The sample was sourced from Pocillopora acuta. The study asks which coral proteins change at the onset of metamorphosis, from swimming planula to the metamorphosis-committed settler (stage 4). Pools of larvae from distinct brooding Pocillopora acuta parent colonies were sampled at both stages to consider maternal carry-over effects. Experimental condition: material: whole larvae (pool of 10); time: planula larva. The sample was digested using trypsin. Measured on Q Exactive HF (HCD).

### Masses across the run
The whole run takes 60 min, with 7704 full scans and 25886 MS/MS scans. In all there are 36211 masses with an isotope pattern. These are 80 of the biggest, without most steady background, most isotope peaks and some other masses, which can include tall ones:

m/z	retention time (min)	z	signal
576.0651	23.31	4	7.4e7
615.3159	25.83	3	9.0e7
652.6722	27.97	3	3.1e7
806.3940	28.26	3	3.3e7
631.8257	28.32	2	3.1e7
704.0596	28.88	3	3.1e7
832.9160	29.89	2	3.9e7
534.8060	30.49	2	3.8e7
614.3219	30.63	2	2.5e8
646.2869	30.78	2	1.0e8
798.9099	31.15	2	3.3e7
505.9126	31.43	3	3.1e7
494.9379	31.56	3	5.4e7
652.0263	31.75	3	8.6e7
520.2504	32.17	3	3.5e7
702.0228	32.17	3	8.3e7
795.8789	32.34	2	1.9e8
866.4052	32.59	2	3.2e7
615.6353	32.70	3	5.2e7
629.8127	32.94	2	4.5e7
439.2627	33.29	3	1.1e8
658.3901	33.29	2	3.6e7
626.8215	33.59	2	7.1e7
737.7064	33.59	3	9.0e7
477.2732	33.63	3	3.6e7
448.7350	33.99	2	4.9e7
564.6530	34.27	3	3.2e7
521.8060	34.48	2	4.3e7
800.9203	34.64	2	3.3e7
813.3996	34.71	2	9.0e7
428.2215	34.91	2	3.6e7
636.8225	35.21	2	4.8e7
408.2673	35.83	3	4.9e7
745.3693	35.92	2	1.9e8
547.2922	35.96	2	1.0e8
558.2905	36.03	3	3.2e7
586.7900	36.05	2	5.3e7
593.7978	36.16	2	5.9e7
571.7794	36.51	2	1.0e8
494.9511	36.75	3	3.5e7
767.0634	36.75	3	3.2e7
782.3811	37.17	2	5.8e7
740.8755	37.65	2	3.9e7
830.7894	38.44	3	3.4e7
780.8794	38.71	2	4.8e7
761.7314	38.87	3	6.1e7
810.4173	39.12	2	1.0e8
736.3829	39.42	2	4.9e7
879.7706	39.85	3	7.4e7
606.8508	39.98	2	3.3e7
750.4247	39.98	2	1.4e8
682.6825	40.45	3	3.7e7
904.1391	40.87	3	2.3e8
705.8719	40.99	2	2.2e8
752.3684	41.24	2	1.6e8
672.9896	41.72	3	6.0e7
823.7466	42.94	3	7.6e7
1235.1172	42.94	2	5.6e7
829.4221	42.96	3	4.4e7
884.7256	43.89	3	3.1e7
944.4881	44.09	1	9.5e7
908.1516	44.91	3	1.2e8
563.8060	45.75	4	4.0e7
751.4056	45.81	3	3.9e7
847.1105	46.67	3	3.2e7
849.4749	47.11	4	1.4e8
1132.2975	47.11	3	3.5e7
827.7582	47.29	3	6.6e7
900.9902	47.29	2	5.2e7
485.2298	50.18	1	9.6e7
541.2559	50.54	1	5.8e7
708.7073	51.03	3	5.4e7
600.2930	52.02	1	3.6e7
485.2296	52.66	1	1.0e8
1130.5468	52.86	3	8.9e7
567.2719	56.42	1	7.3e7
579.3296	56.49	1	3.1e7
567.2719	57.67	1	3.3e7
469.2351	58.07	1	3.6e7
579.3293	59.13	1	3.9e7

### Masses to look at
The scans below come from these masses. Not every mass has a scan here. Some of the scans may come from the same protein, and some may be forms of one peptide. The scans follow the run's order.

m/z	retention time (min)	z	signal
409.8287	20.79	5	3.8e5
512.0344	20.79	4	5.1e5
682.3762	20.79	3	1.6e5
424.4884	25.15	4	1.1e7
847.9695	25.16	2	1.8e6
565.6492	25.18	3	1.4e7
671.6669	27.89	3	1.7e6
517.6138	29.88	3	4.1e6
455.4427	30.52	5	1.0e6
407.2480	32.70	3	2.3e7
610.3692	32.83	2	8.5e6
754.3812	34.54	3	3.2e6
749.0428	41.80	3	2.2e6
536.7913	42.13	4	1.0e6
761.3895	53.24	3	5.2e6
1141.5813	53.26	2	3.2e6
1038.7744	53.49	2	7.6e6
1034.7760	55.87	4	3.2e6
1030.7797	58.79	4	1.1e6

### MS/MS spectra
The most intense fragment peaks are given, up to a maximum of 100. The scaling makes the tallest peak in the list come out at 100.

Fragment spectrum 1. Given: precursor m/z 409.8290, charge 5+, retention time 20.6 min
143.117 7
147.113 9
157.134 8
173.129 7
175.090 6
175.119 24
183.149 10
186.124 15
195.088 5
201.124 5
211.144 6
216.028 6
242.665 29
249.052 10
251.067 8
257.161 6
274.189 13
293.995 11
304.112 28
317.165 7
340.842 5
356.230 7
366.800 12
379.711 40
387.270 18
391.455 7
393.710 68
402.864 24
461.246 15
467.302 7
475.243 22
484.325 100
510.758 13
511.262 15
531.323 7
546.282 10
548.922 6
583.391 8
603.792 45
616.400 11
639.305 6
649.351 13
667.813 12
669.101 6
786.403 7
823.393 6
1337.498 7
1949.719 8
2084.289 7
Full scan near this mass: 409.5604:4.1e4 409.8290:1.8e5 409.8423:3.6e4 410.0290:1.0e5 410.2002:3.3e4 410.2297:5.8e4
Matched peaks: 175.119: y1, 274.189: y2, 387.270: y3, 484.325: y4, 242.665: y4(2+), 583.391: y5, 195.088: b2, 649.351: b6, 786.403: b7, 393.710: b7(2+), 475.243: b8(2+), 317.165: b8(3+), 510.758: b9(2+), 340.842: b9(3+), 546.282: b10(2+), 603.792: b11(2+), 402.864: b11(3+), 639.305: b12(2+), 667.813: b13(2+), 257.161: y2-NH3, 467.302: y4-NH3, 183.149: int. PI-CO, 186.124: int. GK, 211.144: int. PI, 356.230: int. AGKV, 511.262: b9(2+) isotope
Interpretation: HGRNALHYAADAGKVPIVR
ID confidence: almost certain

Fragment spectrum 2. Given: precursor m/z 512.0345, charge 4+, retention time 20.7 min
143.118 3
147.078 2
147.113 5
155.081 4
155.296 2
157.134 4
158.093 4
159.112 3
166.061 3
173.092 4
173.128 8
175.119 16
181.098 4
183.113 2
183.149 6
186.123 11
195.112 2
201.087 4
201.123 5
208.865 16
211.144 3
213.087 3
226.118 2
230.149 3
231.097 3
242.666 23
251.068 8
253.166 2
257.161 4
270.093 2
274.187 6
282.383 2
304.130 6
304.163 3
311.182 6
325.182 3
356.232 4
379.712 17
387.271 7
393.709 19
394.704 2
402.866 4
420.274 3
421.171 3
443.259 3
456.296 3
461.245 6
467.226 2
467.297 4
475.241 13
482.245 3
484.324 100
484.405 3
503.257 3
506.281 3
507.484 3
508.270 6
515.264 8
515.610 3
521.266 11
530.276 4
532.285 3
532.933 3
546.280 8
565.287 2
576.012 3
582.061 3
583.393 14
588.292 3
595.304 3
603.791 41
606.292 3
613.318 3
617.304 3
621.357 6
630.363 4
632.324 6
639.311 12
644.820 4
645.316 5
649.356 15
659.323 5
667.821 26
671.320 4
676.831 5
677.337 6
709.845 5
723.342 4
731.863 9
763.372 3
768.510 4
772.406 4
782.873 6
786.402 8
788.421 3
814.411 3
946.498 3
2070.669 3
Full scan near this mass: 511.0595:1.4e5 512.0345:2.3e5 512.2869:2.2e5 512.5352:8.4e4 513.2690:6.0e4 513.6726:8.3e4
Same neutral mass as scan 1, at another charge and at about the same time. Shared peaks include scan 1's b12(2+), b13(2+), y1, y2, y3, y4, y4(2+) and y5.
Matched peaks: 175.119: y1, 274.187: y2, 387.271: y3, 484.324: y4, 242.666: y4(2+), 583.393: y5, 768.510: y7, 420.274: y8(2+), 630.363: y12(2+), 649.356: b6, 325.182: b6(2+), 393.709: b7(2+), 475.241: b8(2+), 546.280: b10(2+), 603.791: b11(2+), 402.866: b11(3+), 639.311: b12(2+), 667.821: b13(2+), 731.863: b14(2+), 521.266: b15(3+), 158.093: y1-NH3, 257.161: y2-NH3, 467.297: y4-NH3, 621.357: y12-H2O(2+), 632.324: b6-NH3, 183.149: int. PI-CO, 186.123: int. GK, 211.144: int. PI, 356.232: int. AGKV, 421.171: int. YAAD
Interpretation: HGRNALHYAADAGKVPIVR
ID confidence: almost certain

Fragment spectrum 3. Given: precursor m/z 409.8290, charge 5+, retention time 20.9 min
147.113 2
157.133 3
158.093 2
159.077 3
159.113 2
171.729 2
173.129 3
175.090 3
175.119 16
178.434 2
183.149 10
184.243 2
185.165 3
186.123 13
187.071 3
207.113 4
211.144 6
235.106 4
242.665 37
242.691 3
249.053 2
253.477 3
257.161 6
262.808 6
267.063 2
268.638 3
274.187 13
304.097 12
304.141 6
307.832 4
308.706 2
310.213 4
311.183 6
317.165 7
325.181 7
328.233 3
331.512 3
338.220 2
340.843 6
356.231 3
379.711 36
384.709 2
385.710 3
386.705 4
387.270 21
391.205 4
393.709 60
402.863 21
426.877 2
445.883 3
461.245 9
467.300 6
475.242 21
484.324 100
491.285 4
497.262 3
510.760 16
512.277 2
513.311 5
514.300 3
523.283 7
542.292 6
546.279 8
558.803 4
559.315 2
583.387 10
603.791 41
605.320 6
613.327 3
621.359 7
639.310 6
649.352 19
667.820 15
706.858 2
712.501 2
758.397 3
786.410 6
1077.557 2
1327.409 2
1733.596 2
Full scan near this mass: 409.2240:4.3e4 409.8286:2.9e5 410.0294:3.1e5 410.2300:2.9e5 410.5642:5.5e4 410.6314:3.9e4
Same precursor as scan 1 and at about the same time. The peaks in common include that scan's b12(2+), b13(2+), y1, y2, y3, y4, y4(2+) and y5.
Matched peaks: 175.119: y1, 274.187: y2, 387.270: y3, 484.324: y4, 242.665: y4(2+), 583.387: y5, 513.311: y10(2+), 268.638: b5(2+), 649.352: b6, 325.181: b6(2+), 786.410: b7, 393.709: b7(2+), 262.808: b7(3+), 475.242: b8(2+), 317.165: b8(3+), 510.760: b9(2+), 340.843: b9(3+), 546.279: b10(2+), 603.791: b11(2+), 402.863: b11(3+), 639.310: b12(2+), 667.820: b13(2+), 158.093: y1-NH3, 257.161: y2-NH3, 467.300: y4-NH3, 621.359: y12-H2O(2+), 384.709: b7-H2O(2+), 159.077: int. AD-CO, 183.149: int. PI-CO, 186.123: int. GK, 187.071: int. AD, 207.113: int. YA-CO, 211.144: int. PI, 235.106: int. YA, 310.213: int. VPI, 356.231: int. AGKV
Interpretation: HGRNALHYAADAGKVPIVR
ID confidence: almost certain

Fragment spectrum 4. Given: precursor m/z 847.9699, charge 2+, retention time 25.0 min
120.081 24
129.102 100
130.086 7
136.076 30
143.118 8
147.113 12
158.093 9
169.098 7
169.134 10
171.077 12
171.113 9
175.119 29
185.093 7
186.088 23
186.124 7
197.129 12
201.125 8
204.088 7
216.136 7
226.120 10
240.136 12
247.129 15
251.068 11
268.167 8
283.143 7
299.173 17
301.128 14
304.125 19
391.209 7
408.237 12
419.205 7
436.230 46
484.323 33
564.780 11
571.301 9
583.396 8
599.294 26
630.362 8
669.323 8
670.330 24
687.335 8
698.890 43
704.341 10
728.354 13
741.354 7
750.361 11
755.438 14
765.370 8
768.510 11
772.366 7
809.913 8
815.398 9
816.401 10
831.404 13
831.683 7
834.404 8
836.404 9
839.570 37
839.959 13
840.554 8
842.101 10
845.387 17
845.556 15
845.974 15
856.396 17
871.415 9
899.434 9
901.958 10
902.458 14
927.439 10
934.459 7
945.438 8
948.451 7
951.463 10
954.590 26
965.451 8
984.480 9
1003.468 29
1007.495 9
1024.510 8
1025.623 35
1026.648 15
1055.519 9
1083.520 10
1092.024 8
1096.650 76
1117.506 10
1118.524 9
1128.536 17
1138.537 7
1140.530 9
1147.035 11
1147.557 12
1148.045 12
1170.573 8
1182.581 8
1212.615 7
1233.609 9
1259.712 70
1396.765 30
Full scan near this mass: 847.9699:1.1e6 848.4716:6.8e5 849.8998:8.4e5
Compared with scan 1, the neutral mass is about 350.18 Da lighter. The peaks in common include that scan's y1, y4 and y5. Moved by the same mass: scan 1's b6 to 299.173 (b3 here), b7 to 436.230 (b4 here).
Matched peaks: 175.119: y1, 484.323: y4, 583.396: y5, 768.510: y7, 954.590: y9, 1025.623: y10, 1096.650: y11, 1259.712: y12, 630.362: y12(2+), 1396.765: y13, 698.890: y13(2+), 755.438: y14(2+), 186.088: b2, 299.173: b3, 436.230: b4, 599.294: b5, 670.330: b6, 741.354: b7, 856.396: b8, 927.439: b9, 419.205: b4-NH3, 158.093: a2, 408.237: a4, 571.301: a5, 899.434: a9, 136.076: immonium Y
Interpretation: NALHYAADAGKVPIVR
ID confidence: almost certain

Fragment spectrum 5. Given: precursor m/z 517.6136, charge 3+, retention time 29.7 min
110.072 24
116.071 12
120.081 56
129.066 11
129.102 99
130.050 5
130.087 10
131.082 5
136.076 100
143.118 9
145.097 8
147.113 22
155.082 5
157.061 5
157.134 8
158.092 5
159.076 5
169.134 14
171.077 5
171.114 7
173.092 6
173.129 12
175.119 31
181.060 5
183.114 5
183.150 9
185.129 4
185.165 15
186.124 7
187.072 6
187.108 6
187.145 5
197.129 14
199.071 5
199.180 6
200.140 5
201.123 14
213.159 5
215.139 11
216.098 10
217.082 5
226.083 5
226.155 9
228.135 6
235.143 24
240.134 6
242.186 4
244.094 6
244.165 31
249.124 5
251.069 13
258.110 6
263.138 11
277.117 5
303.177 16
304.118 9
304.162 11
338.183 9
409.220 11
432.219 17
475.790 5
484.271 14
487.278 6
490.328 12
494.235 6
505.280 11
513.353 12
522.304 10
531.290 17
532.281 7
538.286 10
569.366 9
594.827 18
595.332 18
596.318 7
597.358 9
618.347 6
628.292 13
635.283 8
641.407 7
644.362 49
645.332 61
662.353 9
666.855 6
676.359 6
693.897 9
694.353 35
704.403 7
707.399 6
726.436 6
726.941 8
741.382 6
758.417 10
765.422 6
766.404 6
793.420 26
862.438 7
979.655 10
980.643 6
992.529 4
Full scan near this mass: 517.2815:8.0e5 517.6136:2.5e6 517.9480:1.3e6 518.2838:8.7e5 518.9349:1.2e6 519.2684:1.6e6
Matched peaks: 175.119: y1, 303.177: y2, 432.219: y3, 531.290: y4, 645.332: y5, 758.417: y6, 201.123: b2, 338.183: b3, 409.220: b4, 522.304: b5, 694.353: b7, 793.420: b8, 158.092: y1-NH3, 741.382: y6-NH3, 666.855: y12-H2O(2+), 183.114: b2-H2O, 173.129: a2, 765.422: a8, 110.072: immonium H
Interpretation: SIHALGDVINVEQR
ID confidence: almost certain

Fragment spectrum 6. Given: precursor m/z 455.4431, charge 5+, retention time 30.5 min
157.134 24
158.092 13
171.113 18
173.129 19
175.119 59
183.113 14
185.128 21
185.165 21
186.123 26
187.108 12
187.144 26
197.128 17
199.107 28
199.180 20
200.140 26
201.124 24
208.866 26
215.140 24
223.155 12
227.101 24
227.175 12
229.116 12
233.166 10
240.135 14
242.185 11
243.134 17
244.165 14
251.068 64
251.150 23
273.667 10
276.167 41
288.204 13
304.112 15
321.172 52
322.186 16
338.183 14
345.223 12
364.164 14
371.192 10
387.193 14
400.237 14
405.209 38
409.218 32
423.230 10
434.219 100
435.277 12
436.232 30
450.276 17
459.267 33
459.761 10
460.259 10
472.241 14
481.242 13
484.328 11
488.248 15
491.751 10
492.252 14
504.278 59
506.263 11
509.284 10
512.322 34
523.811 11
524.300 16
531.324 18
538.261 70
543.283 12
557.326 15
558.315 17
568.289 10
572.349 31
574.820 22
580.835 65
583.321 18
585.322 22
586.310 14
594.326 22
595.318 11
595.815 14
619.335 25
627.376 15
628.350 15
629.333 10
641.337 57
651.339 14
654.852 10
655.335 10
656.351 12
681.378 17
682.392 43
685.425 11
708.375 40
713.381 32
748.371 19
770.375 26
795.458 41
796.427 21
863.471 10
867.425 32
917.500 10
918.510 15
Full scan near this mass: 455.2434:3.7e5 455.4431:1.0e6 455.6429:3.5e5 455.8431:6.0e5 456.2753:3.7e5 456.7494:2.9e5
Matched peaks: 175.119: y1, 276.167: y2, 405.209: y3, 504.278: y4, 641.337: y5, 321.172: y5(2+), 770.375: y6, 867.425: y7, 434.219: y7(2+), 538.261: y13(3+), 185.128: b2, 435.277: b4, 450.276: b8(2+), 523.811: b9(2+), 580.835: b10(2+), 158.092: y1-NH3, 387.193: y3-H2O, 157.134: a2, 322.186: int. ALH, 364.164: int. PEH
Interpretation: LALHILHTFNM(+15.99)VPEHVETR
ID confidence: almost certain

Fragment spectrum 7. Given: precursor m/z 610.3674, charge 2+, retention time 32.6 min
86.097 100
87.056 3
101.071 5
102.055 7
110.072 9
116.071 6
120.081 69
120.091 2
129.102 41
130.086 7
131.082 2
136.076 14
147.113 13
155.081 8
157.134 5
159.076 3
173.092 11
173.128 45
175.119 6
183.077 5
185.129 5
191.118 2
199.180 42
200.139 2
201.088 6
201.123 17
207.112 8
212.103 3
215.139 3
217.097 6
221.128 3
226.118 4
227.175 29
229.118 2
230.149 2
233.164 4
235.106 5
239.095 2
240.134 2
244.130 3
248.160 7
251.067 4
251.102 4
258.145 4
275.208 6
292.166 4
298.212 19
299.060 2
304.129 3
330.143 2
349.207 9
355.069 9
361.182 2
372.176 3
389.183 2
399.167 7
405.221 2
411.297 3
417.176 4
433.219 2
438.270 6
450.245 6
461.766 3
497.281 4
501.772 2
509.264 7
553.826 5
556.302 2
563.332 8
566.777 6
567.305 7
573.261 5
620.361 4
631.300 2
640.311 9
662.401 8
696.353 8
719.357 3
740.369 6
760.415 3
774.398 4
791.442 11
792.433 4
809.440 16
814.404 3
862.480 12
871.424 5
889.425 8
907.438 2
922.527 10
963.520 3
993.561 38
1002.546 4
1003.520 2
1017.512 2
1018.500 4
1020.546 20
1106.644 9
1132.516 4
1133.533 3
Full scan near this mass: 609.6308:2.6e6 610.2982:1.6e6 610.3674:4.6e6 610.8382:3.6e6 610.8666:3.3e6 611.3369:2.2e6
Matched peaks: 147.113: y1, 275.208: y2, 438.270: y3, 696.353: y5, 809.440: y6, 405.221: y6(2+), 922.527: y7, 461.766: y7(2+), 993.561: y8, 497.281: y8(2+), 1106.644: y9, 553.826: y9(2+), 227.175: b2, 298.212: b3, 411.297: b4, 129.102: y1-H2O, 130.086: y1-NH3, 199.180: a2, 372.176: int. LEE, 86.097: immonium L/I, 102.055: immonium E, 136.076: immonium Y
Interpretation: ILALLEEYKK
ID confidence: almost certain
Probable second peptide in the scan: SLGTAEVIFQR [z=2] - 175.119: y1, 201.123: b2, 258.145: b3, 450.245: y3, 563.332: y4, 662.401: y5, 791.442: y6, 862.480: y7, 963.520: y8, 1020.546: y9

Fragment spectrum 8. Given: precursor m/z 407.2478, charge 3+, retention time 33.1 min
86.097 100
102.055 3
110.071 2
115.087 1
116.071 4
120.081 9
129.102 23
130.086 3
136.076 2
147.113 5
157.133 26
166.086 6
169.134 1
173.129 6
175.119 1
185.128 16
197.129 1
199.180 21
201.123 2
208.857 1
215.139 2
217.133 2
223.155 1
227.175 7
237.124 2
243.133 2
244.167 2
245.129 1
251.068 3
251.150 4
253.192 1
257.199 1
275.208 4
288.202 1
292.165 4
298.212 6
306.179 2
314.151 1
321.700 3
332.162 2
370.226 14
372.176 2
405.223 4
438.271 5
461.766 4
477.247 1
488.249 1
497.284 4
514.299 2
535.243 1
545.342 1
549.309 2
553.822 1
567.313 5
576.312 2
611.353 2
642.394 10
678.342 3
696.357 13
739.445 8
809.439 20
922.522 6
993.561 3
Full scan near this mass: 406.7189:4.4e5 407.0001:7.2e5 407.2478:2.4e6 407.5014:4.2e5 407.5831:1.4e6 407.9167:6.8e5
Same neutral mass as scan 7, at another charge and at about the same time. Shared peaks include that scan's y5, y6, y6(2+), y7, y7(2+), y8, y8(2+) and y9(2+).
Matched peaks: 147.113: y1, 275.208: y2, 438.271: y3, 567.313: y4, 696.357: y5, 809.439: y6, 405.223: y6(2+), 922.522: y7, 461.766: y7(2+), 993.561: y8, 497.284: y8(2+), 553.822: y9(2+), 227.175: b2, 298.212: b3, 129.102: y1-H2O, 130.086: y1-NH3, 257.199: y2-H2O, 549.309: y4-H2O, 678.342: y5-H2O, 199.180: a2, 157.133: int. LA-CO, 185.128: int. LA, 215.139: int. LE-CO, 243.133: int. LE, 292.165: int. YK, 372.176: int. LEE, 535.243: int. LEEY, 86.097: immonium L/I, 102.055: immonium E, 136.076: immonium Y
Interpretation: ILALLEEYKK
ID confidence: almost certain

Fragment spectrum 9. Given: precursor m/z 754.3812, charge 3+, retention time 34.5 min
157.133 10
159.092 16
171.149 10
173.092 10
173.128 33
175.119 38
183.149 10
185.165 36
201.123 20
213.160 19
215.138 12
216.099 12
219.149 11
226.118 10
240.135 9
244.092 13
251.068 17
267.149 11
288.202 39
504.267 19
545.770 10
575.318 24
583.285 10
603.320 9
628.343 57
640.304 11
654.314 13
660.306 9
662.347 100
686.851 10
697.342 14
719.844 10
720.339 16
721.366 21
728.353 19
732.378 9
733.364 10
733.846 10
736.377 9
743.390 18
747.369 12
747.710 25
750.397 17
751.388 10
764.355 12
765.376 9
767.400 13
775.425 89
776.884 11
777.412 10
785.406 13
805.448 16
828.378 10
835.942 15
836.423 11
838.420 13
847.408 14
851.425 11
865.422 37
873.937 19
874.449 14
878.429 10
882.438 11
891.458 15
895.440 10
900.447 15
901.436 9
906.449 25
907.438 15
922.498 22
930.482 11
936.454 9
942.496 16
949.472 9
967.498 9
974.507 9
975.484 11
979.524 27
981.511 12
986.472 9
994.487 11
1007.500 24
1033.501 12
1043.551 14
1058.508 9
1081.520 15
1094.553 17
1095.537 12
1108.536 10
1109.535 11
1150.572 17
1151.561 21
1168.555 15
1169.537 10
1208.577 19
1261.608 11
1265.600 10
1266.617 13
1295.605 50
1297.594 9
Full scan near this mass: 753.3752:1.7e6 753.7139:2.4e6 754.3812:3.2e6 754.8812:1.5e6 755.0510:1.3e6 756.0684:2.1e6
Matched peaks: 805.448: y8, 942.496: y9, 1043.551: y10, 686.851: y13(2+), 743.390: y14(2+), 835.942: y16(2+), 201.123: b2, 1007.500: b19(2+), 891.458: y17-NH3(2+), 719.844: b13-H2O(2+), 720.339: b13-NH3(2+), 173.128: a2
Interpretation: LSDM(+15.99)QNAIESLTHSVNSVATK
ID confidence: highly likely
Probable second peptide in the scan: EAFRVFDKDGNGFISASELR [z=3] - 175.119: y1, 288.202: y2, 575.318: y5, 662.347: y6, 750.397: b6, 775.425: y7, 865.422: b7, 922.498: y8, 979.524: y9, 1108.536: b9

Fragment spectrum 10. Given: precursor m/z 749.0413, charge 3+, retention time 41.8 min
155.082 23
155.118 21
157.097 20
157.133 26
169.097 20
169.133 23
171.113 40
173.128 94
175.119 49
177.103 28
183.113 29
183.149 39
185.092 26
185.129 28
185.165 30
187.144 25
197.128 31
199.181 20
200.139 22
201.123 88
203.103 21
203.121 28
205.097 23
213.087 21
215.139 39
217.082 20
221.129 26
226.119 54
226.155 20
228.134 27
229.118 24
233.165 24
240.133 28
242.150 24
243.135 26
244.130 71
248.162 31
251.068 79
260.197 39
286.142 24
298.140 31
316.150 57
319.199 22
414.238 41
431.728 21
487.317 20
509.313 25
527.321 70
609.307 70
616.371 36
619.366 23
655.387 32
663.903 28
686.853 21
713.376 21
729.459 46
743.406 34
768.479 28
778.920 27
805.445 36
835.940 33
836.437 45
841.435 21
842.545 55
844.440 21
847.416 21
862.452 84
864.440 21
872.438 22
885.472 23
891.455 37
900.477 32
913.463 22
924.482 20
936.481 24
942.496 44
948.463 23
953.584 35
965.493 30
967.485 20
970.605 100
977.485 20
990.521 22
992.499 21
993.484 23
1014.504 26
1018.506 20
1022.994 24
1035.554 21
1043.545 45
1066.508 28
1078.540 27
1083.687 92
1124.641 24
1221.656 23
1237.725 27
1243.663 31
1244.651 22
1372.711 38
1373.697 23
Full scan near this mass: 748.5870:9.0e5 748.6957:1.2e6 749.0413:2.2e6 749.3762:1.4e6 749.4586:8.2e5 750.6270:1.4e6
Relative to scan 9, this peptide measures about 16.02 Da lighter. Shared peaks include scan 9's b2, y8, y9, y10, y13(2+), y14(2+) and y16(2+).
Matched peaks: 248.162: y2, 319.199: y3, 805.445: y8, 942.496: y9, 1043.545: y10, 1243.663: y12, 1372.711: y13, 686.853: y13(2+), 743.406: y14(2+), 778.920: y15(2+), 835.940: y16(2+), 965.493: y18(2+), 1022.994: y19(2+), 1066.508: y20(2+), 201.123: b2, 316.150: b3, 924.482: y9-H2O, 891.455: y17-NH3(2+), 1014.504: y19-NH3(2+), 183.113: b2-H2O, 298.140: b3-H2O, 173.128: a2, 836.437: y16(2+) isotope
Interpretation: LSDMQNAIESLTHSVNSVATK
ID confidence: almost certain
Probable second peptide in the scan: VADKIQLIENLLK [z=2] - 171.113: b2, 260.197: y2, 286.142: b3, 414.238: b4, 527.321: b5, 616.371: y5

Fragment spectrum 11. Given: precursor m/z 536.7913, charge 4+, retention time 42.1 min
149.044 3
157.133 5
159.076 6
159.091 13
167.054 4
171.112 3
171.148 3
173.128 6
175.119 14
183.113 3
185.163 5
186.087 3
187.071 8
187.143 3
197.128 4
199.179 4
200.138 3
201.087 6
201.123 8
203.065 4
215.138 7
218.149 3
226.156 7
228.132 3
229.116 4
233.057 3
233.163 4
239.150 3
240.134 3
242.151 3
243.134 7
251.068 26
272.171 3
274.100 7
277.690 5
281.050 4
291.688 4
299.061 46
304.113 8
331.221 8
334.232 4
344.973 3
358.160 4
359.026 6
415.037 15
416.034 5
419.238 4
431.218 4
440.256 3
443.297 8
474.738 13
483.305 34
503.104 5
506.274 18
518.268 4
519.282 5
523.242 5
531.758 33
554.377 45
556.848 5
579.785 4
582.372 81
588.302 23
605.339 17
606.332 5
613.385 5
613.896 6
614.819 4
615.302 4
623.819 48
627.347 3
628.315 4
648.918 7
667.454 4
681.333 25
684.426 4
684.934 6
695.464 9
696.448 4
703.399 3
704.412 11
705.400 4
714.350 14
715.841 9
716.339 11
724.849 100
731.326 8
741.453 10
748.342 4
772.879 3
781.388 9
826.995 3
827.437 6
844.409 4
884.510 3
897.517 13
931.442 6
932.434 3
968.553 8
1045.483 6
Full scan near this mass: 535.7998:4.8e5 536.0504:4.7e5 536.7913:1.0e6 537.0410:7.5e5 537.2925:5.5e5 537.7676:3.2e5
Matched peaks: 175.119: y1, 331.221: y2, 748.342: y6, 431.218: y7(2+), 474.738: y8(2+), 531.758: y9(2+), 588.302: y10(2+), 623.819: y11(2+), 681.333: y12(2+), 724.849: y13(2+), 781.388: y14(2+), 483.305: b4, 582.372: b5, 291.688: b5(2+), 695.464: b6, 897.517: b8, 968.553: b9, 628.315: y5-NH3, 731.326: y6-NH3, 844.409: y7-NH3, 931.442: y8-NH3, 1045.483: y9-NH3, 523.242: y9-NH3(2+), 579.785: y10-NH3(2+), 614.819: y11-H2O(2+), 615.302: y11-NH3(2+), 715.841: y13-H2O(2+), 716.339: y13-NH3(2+), 772.879: y14-NH3(2+), 239.150: b2-NH3, 440.256: b8-H2O(2+), 554.377: a5, 159.076: int. DA-CO, 173.128: int. LS-CO, 183.113: int. LS-H2O, 186.087: int. NA, 187.071: int. DA, 200.138: int. IN-CO, 201.087: int. AE, 201.123: int. LS, 203.065: int. SD, 228.132: int. IN
Interpretation: VRINVLSDALNSICNAERR isolated at M+1
ID confidence: highly likely

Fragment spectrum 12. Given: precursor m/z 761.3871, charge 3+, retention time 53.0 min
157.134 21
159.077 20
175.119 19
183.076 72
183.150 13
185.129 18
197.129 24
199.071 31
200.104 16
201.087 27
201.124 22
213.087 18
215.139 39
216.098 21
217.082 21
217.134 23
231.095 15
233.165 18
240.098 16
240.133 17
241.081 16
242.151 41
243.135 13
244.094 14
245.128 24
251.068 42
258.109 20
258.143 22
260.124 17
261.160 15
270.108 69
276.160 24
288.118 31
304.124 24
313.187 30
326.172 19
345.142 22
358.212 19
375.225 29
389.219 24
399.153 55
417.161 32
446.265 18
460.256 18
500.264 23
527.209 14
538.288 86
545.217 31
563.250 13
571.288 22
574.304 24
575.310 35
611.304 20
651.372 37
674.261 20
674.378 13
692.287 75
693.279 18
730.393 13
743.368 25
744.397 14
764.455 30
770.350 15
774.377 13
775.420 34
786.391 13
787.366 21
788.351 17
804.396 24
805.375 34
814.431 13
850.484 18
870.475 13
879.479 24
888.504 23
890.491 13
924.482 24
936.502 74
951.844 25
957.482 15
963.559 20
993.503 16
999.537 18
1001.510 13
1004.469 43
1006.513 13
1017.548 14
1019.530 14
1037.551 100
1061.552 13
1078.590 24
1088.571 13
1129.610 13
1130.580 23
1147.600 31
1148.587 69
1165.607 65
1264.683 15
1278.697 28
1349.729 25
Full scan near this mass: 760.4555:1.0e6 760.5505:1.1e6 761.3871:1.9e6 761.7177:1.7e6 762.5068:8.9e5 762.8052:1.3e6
Matched peaks: 276.160: y2, 375.225: y3, 538.288: y4, 651.372: y5, 764.455: y6, 879.479: y7, 936.502: y8, 1037.551: y9, 1165.607: y10, 1278.697: y11, 1349.729: y12, 201.087: b2, 288.118: b3, 417.161: b4, 545.217: b5, 692.287: b6, 805.375: b7, 1004.469: b9, 258.143: y2-H2O, 1019.530: y9-H2O, 1147.600: y10-H2O, 1148.587: y10-NH3, 574.304: y10-H2O(2+), 730.393: y13-H2O(2+), 183.076: b2-H2O, 270.108: b3-H2O, 399.153: b4-H2O, 527.209: b5-H2O, 787.366: b7-H2O, 788.351: b7-NH3, 260.124: a3, 157.134: int. AI-CO, 159.077: int. AS, 185.129: int. AI, 199.071: int. SE-H2O, 200.104: int. QA, 217.082: int. SE, 233.165: int. FI-CO, 240.098: int. EQ-H2O, 242.151: int. IQ, 258.109: int. EQ, 261.160: int. FI, 313.187: int. IQA, 345.142: int. SEQ, 389.219: int. QFI, 460.256: int. FIQA
Interpretation: (+42.01)-SASEQFIQAIQTGDLIYVEK
ID confidence: almost certain

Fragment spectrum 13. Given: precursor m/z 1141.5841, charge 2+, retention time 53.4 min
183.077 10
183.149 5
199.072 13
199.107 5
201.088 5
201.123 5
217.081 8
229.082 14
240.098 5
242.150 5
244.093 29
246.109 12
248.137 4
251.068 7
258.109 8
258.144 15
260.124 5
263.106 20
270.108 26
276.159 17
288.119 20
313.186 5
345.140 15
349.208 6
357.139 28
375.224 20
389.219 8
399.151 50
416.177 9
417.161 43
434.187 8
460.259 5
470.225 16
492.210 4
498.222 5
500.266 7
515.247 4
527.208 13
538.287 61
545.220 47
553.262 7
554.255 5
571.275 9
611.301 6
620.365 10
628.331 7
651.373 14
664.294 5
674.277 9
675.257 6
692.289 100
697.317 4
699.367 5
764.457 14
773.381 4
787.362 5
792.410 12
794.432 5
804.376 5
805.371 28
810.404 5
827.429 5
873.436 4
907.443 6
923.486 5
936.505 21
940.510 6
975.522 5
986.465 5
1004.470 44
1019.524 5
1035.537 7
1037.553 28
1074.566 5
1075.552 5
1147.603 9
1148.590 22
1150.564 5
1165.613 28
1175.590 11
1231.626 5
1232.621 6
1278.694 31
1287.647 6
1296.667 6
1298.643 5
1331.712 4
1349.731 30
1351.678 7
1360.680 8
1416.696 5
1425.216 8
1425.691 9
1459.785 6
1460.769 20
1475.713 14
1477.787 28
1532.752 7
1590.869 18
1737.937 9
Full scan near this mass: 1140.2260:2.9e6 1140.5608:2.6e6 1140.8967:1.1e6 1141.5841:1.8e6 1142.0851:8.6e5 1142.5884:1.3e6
The same neutral mass as scan 12, at another charge and at about the same time. The peaks in common include scan 12's y4, y5, y6, y8, y9, y10, y11 and y12.
Matched peaks: 276.159: y2, 375.224: y3, 538.287: y4, 651.373: y5, 764.457: y6, 936.505: y8, 1037.553: y9, 1165.613: y10, 1278.694: y11, 1349.731: y12, 1477.787: y13, 1590.869: y14, 1737.937: y15, 201.088: b2, 288.119: b3, 417.161: b4, 545.220: b5, 692.289: b6, 805.371: b7, 1004.470: b9, 258.144: y2-H2O, 1147.603: y10-H2O, 1148.590: y10-NH3, 1331.712: y12-H2O, 1459.785: y13-H2O, 1460.769: y13-NH3, 183.077: b2-H2O, 270.108: b3-H2O, 399.151: b4-H2O, 527.208: b5-H2O, 674.277: b6-H2O, 675.257: b6-NH3, 787.362: b7-H2O, 986.465: b9-H2O, 260.124: a3, 664.294: a6, 199.072: int. SE-H2O, 217.081: int. SE, 240.098: int. EQ-H2O, 242.150: int. IQ, 258.109: int. EQ, 313.186: int. IQA, 345.140: int. SEQ, 389.219: int. QFI, 416.177: int. ASEQ, 460.259: int. FIQA, 492.210: int. SEQF
Interpretation: (+42.01)-SASEQFIQAIQTGDLIYVEK
ID confidence: almost certain

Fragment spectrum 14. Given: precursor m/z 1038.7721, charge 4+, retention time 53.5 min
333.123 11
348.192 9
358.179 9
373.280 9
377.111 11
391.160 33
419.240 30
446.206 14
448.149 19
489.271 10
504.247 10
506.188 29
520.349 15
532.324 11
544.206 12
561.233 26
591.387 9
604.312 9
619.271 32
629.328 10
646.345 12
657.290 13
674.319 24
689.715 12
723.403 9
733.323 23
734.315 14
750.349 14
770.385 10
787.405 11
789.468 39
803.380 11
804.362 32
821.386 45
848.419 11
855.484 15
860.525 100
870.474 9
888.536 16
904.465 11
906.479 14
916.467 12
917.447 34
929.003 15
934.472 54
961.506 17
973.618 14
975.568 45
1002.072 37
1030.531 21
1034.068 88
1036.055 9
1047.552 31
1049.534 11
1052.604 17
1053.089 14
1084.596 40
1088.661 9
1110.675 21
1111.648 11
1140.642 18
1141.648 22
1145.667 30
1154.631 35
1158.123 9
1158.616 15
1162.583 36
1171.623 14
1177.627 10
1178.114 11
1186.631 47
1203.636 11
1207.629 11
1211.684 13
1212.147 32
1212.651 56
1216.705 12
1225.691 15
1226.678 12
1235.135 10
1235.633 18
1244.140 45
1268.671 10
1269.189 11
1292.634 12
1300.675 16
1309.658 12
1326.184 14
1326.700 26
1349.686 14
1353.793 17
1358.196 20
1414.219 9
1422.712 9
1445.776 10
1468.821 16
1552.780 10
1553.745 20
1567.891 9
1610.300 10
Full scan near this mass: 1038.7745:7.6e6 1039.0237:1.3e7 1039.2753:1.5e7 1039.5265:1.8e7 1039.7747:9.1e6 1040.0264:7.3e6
Matched peaks: 373.280: y3, 520.349: y4, 591.387: y5, 860.525: y8, 973.618: y9, 1110.675: y10, 1225.691: y11, 1353.793: y12, 1468.821: y13, 1567.891: y14, 855.484: y16(2+), 1158.123: y21(2+), 1186.631: y22(2+), 1244.140: y23(2+), 1300.675: y24(2+), 1358.196: y25(2+), 489.271: b4, 750.349: b6, 821.386: b7, 934.472: b8, 1047.552: b9, 1162.583: b10, 1309.658: b11, 1177.627: y22-H2O(2+), 1178.114: y22-NH3(2+), 1235.135: y23-H2O(2+), 1235.633: y23-NH3(2+), 1349.686: y25-NH3(2+), 733.323: b6-NH3, 803.380: b7-H2O, 804.362: b7-NH3, 870.474: b8-CH4SO, 916.467: b8-H2O, 917.447: b8-NH3, 1030.531: b9-NH3, 1292.634: b11-NH3, 906.479: a8, 333.123: int. NM(+15.99)A, 377.111: int. DNM(+15.99), 391.160: int. DFQ, 446.206: int. NM(+15.99)AI, 448.149: int. DNM(+15.99)A, 504.247: int. IDFQ, 506.188: int. DFQD, 1158.616: y21(2+) isotope
Interpretation: FLLDNM(+15.99)AIIDFQDLDGMTPLM(+31.99)AAVDKDHLPTAAFLLK
ID confidence: about even
Also possible: FLLDNM(+15.99)AIIDFQDLDGM(+31.99)TPLMAAVDKDHLPTAAFLLK [less likely]

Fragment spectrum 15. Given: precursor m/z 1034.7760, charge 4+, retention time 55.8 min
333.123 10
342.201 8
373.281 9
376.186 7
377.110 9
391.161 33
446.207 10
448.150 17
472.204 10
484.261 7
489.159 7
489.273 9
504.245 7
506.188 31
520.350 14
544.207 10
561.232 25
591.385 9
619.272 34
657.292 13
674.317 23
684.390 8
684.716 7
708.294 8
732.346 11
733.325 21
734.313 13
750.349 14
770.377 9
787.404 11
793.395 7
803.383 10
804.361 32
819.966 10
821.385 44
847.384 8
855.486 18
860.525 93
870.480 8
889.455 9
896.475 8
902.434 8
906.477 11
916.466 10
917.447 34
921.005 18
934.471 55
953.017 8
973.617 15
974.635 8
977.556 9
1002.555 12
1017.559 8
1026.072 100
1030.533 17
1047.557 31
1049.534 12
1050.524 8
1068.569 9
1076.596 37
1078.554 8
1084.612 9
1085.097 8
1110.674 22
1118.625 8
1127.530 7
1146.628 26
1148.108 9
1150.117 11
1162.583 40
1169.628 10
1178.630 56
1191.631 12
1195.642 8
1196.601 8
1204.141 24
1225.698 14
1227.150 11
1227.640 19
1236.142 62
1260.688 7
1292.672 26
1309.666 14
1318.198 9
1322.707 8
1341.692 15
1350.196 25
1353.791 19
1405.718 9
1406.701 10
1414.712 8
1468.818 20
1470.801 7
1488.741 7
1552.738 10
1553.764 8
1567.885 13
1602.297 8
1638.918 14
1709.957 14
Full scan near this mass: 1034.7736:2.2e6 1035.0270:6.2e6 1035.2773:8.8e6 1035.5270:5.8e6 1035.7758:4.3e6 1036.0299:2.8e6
Matched peaks: 373.281: y3, 520.350: y4, 591.385: y5, 860.525: y8, 973.617: y9, 1110.674: y10, 1225.698: y11, 1353.791: y12, 1468.818: y13, 1567.885: y14, 1638.918: y15, 819.966: y15(2+), 1709.957: y16, 855.486: y16(2+), 921.005: y17(2+), 977.556: y18(2+), 1026.072: y19(2+), 684.390: y19(3+), 1076.596: y20(2+), 1150.117: y21(2+), 1178.630: y22(2+), 1236.142: y23(2+), 1292.672: y24(2+), 1350.196: y25(2+), 489.273: b4, 750.349: b6, 821.385: b7, 934.471: b8, 1047.557: b9, 1162.583: b10, 1309.666: b11, 1552.738: b13, 1017.559: y19-NH3(2+), 1146.628: y22-CH4SO(2+), 1169.628: y22-H2O(2+), 1204.141: y23-CH4SO(2+), 1227.640: y23-NH3(2+), 1260.688: y24-CH4SO(2+), 1318.198: y25-CH4SO(2+), 1341.692: y25-NH3(2+), 1405.718: y26-NH3(2+), 732.346: b6-H2O, 733.325: b6-NH3, 803.383: b7-H2O, 804.361: b7-NH3, 916.466: b8-H2O, 917.447: b8-NH3, 1488.741: b13-CH4SO, 793.395: a7, 906.477: a8, 333.123: int. NM(+15.99)A, 342.201: int. LLD, 376.186: int. IDF, 377.110: int. DNM(+15.99), 391.161: int. DFQ, 446.207: int. NM(+15.99)AI, 448.150: int. DNM(+15.99)A, 472.204: int. QDLD, 484.261: int. PLMAA, 504.245: int. IDFQ, 506.188: int. DFQD
Interpretation: FLLDNM(+15.99)AIIDFQDLDGM(+15.99)TPLMAAVDKDHLPTAAFLLK
ID confidence: almost certain

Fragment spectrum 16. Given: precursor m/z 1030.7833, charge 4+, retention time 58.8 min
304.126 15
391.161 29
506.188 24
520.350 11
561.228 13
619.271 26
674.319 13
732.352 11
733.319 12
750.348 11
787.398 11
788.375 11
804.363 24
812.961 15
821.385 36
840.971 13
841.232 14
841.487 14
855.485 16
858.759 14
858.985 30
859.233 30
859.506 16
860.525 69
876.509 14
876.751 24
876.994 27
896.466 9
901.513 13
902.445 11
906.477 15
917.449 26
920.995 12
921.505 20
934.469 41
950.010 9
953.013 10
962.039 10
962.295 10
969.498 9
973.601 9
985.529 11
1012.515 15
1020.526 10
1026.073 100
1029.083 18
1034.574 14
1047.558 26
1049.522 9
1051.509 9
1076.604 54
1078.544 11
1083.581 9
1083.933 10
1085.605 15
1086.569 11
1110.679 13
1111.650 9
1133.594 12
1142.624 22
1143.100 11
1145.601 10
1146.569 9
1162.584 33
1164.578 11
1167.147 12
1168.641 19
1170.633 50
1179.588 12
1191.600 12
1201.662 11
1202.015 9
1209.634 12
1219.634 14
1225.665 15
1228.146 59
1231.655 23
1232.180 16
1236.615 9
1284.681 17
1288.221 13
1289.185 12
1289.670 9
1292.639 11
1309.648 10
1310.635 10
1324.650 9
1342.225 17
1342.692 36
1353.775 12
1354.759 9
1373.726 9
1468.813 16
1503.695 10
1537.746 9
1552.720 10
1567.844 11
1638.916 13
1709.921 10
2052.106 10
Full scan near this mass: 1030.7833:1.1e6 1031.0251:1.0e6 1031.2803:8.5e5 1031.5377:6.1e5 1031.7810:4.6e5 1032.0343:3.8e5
Compared with scan 15, this peptide measures about 15.97 Da lighter. Recurring here: that scan's y10, y12, y13, y15, y16(2+), y17(2+), y19(2+) and y20(2+). Moved by the same mass, divided by the ion's charge: scan 15's y22(2+) to 1170.633, y23(2+) to 1228.146, y24(2+) to 1284.681.
Matched peaks: 520.350: y4, 860.525: y8, 973.601: y9, 1110.679: y10, 1353.775: y12, 1468.813: y13, 1638.916: y15, 855.485: y16(2+), 920.995: y17(2+), 1026.073: y19(2+), 1076.604: y20(2+), 1170.633: y22(2+), 1228.146: y23(2+), 1284.681: y24(2+), 750.348: b6, 821.385: b7, 934.469: b8, 1047.558: b9, 1162.584: b10, 1309.648: b11, 1552.720: b13, 1133.594: y21-NH3(2+), 1219.634: y23-NH3(2+), 733.319: b6-NH3, 804.363: b7-NH3, 917.449: b8-NH3, 1292.639: b11-NH3, 906.477: a8, 391.161: int. DFQ, 506.188: int. DFQD, 921.505: y17(2+) isotope
Interpretation: FLLDNM(+15.99)AIIDFQDLDGMTPLMAAVDKDHLPTAAFLLK
ID confidence: highly likely

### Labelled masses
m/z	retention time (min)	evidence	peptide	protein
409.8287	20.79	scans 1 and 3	HGRNALHYAADAGKVPIVR	Uncharacterized protein (A0A3M6UFL9)
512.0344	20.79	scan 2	HGRNALHYAADAGKVPIVR	Uncharacterized protein (A0A3M6UFL9)
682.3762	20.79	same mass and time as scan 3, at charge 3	HGRNALHYAADAGKVPIVR	Uncharacterized protein (A0A3M6UFL9)
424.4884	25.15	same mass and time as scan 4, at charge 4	NALHYAADAGKVPIVR	Uncharacterized protein (A0A3M6UFL9)
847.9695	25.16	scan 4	NALHYAADAGKVPIVR	Uncharacterized protein (A0A3M6UFL9)
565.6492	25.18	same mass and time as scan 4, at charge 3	NALHYAADAGKVPIVR	Uncharacterized protein (A0A3M6UFL9)
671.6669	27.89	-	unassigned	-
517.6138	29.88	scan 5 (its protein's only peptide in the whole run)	SIHALGDVINVEQR	phenylalanine--tRNA ligase (A0A3M6TK66) (rests on one peptide)
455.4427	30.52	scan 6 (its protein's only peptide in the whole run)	LALHILHTFNM(+15.99)VPEHVETR	C2 domain-containing protein (A0A3M6UWR1) (rests on one peptide)
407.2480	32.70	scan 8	ILALLEEYKK	Uncharacterized protein (A0A3M6UFL9)
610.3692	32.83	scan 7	ILALLEEYKK	Uncharacterized protein (A0A3M6UFL9)
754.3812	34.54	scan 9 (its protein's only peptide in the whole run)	LSDM(+15.99)QNAIESLTHSVNSVATK	L-type lectin-like domain-containing protein (A0AAU9W3W3) (rests on one peptide)
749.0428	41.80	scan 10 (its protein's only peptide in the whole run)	LSDMQNAIESLTHSVNSVATK	L-type lectin-like domain-containing protein (A0AAU9W3W3) (rests on one peptide)
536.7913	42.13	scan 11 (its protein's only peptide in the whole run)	VRINVLSDALNSICNAERR isolated at M+1	40S ribosomal protein S15a (A0A3M6TYB3) (rests on one peptide)
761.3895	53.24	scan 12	(+42.01)-SASEQFIQAIQTGDLIYVEK	Uncharacterized protein (A0A3M6UFL9)
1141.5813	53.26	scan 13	(+42.01)-SASEQFIQAIQTGDLIYVEK	Uncharacterized protein (A0A3M6UFL9)
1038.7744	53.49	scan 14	FLLDNM(+15.99)AIIDFQDLDGMTPLM(+31.99)AAVDKDHLPTAAFLLK (site uncertain)	Uncharacterized protein (A0A3M6UFL9)
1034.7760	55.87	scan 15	FLLDNM(+15.99)AIIDFQDLDGM(+15.99)TPLMAAVDKDHLPTAAFLLK	Uncharacterized protein (A0A3M6UFL9)
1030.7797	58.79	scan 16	FLLDNM(+15.99)AIIDFQDLDGMTPLMAAVDKDHLPTAAFLLK	Uncharacterized protein (A0A3M6UFL9)

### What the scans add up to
- Scans 1, 2, 3, 4, 7, 8, 12, 13, 14, 15 and 16: 5 peptides of Uncharacterized protein (pdam_00013787, A0A3M6UFL9, Pocillopora damicornis). These scans cover residues 2-21, 36-91 and 118-127 of its 127 residues.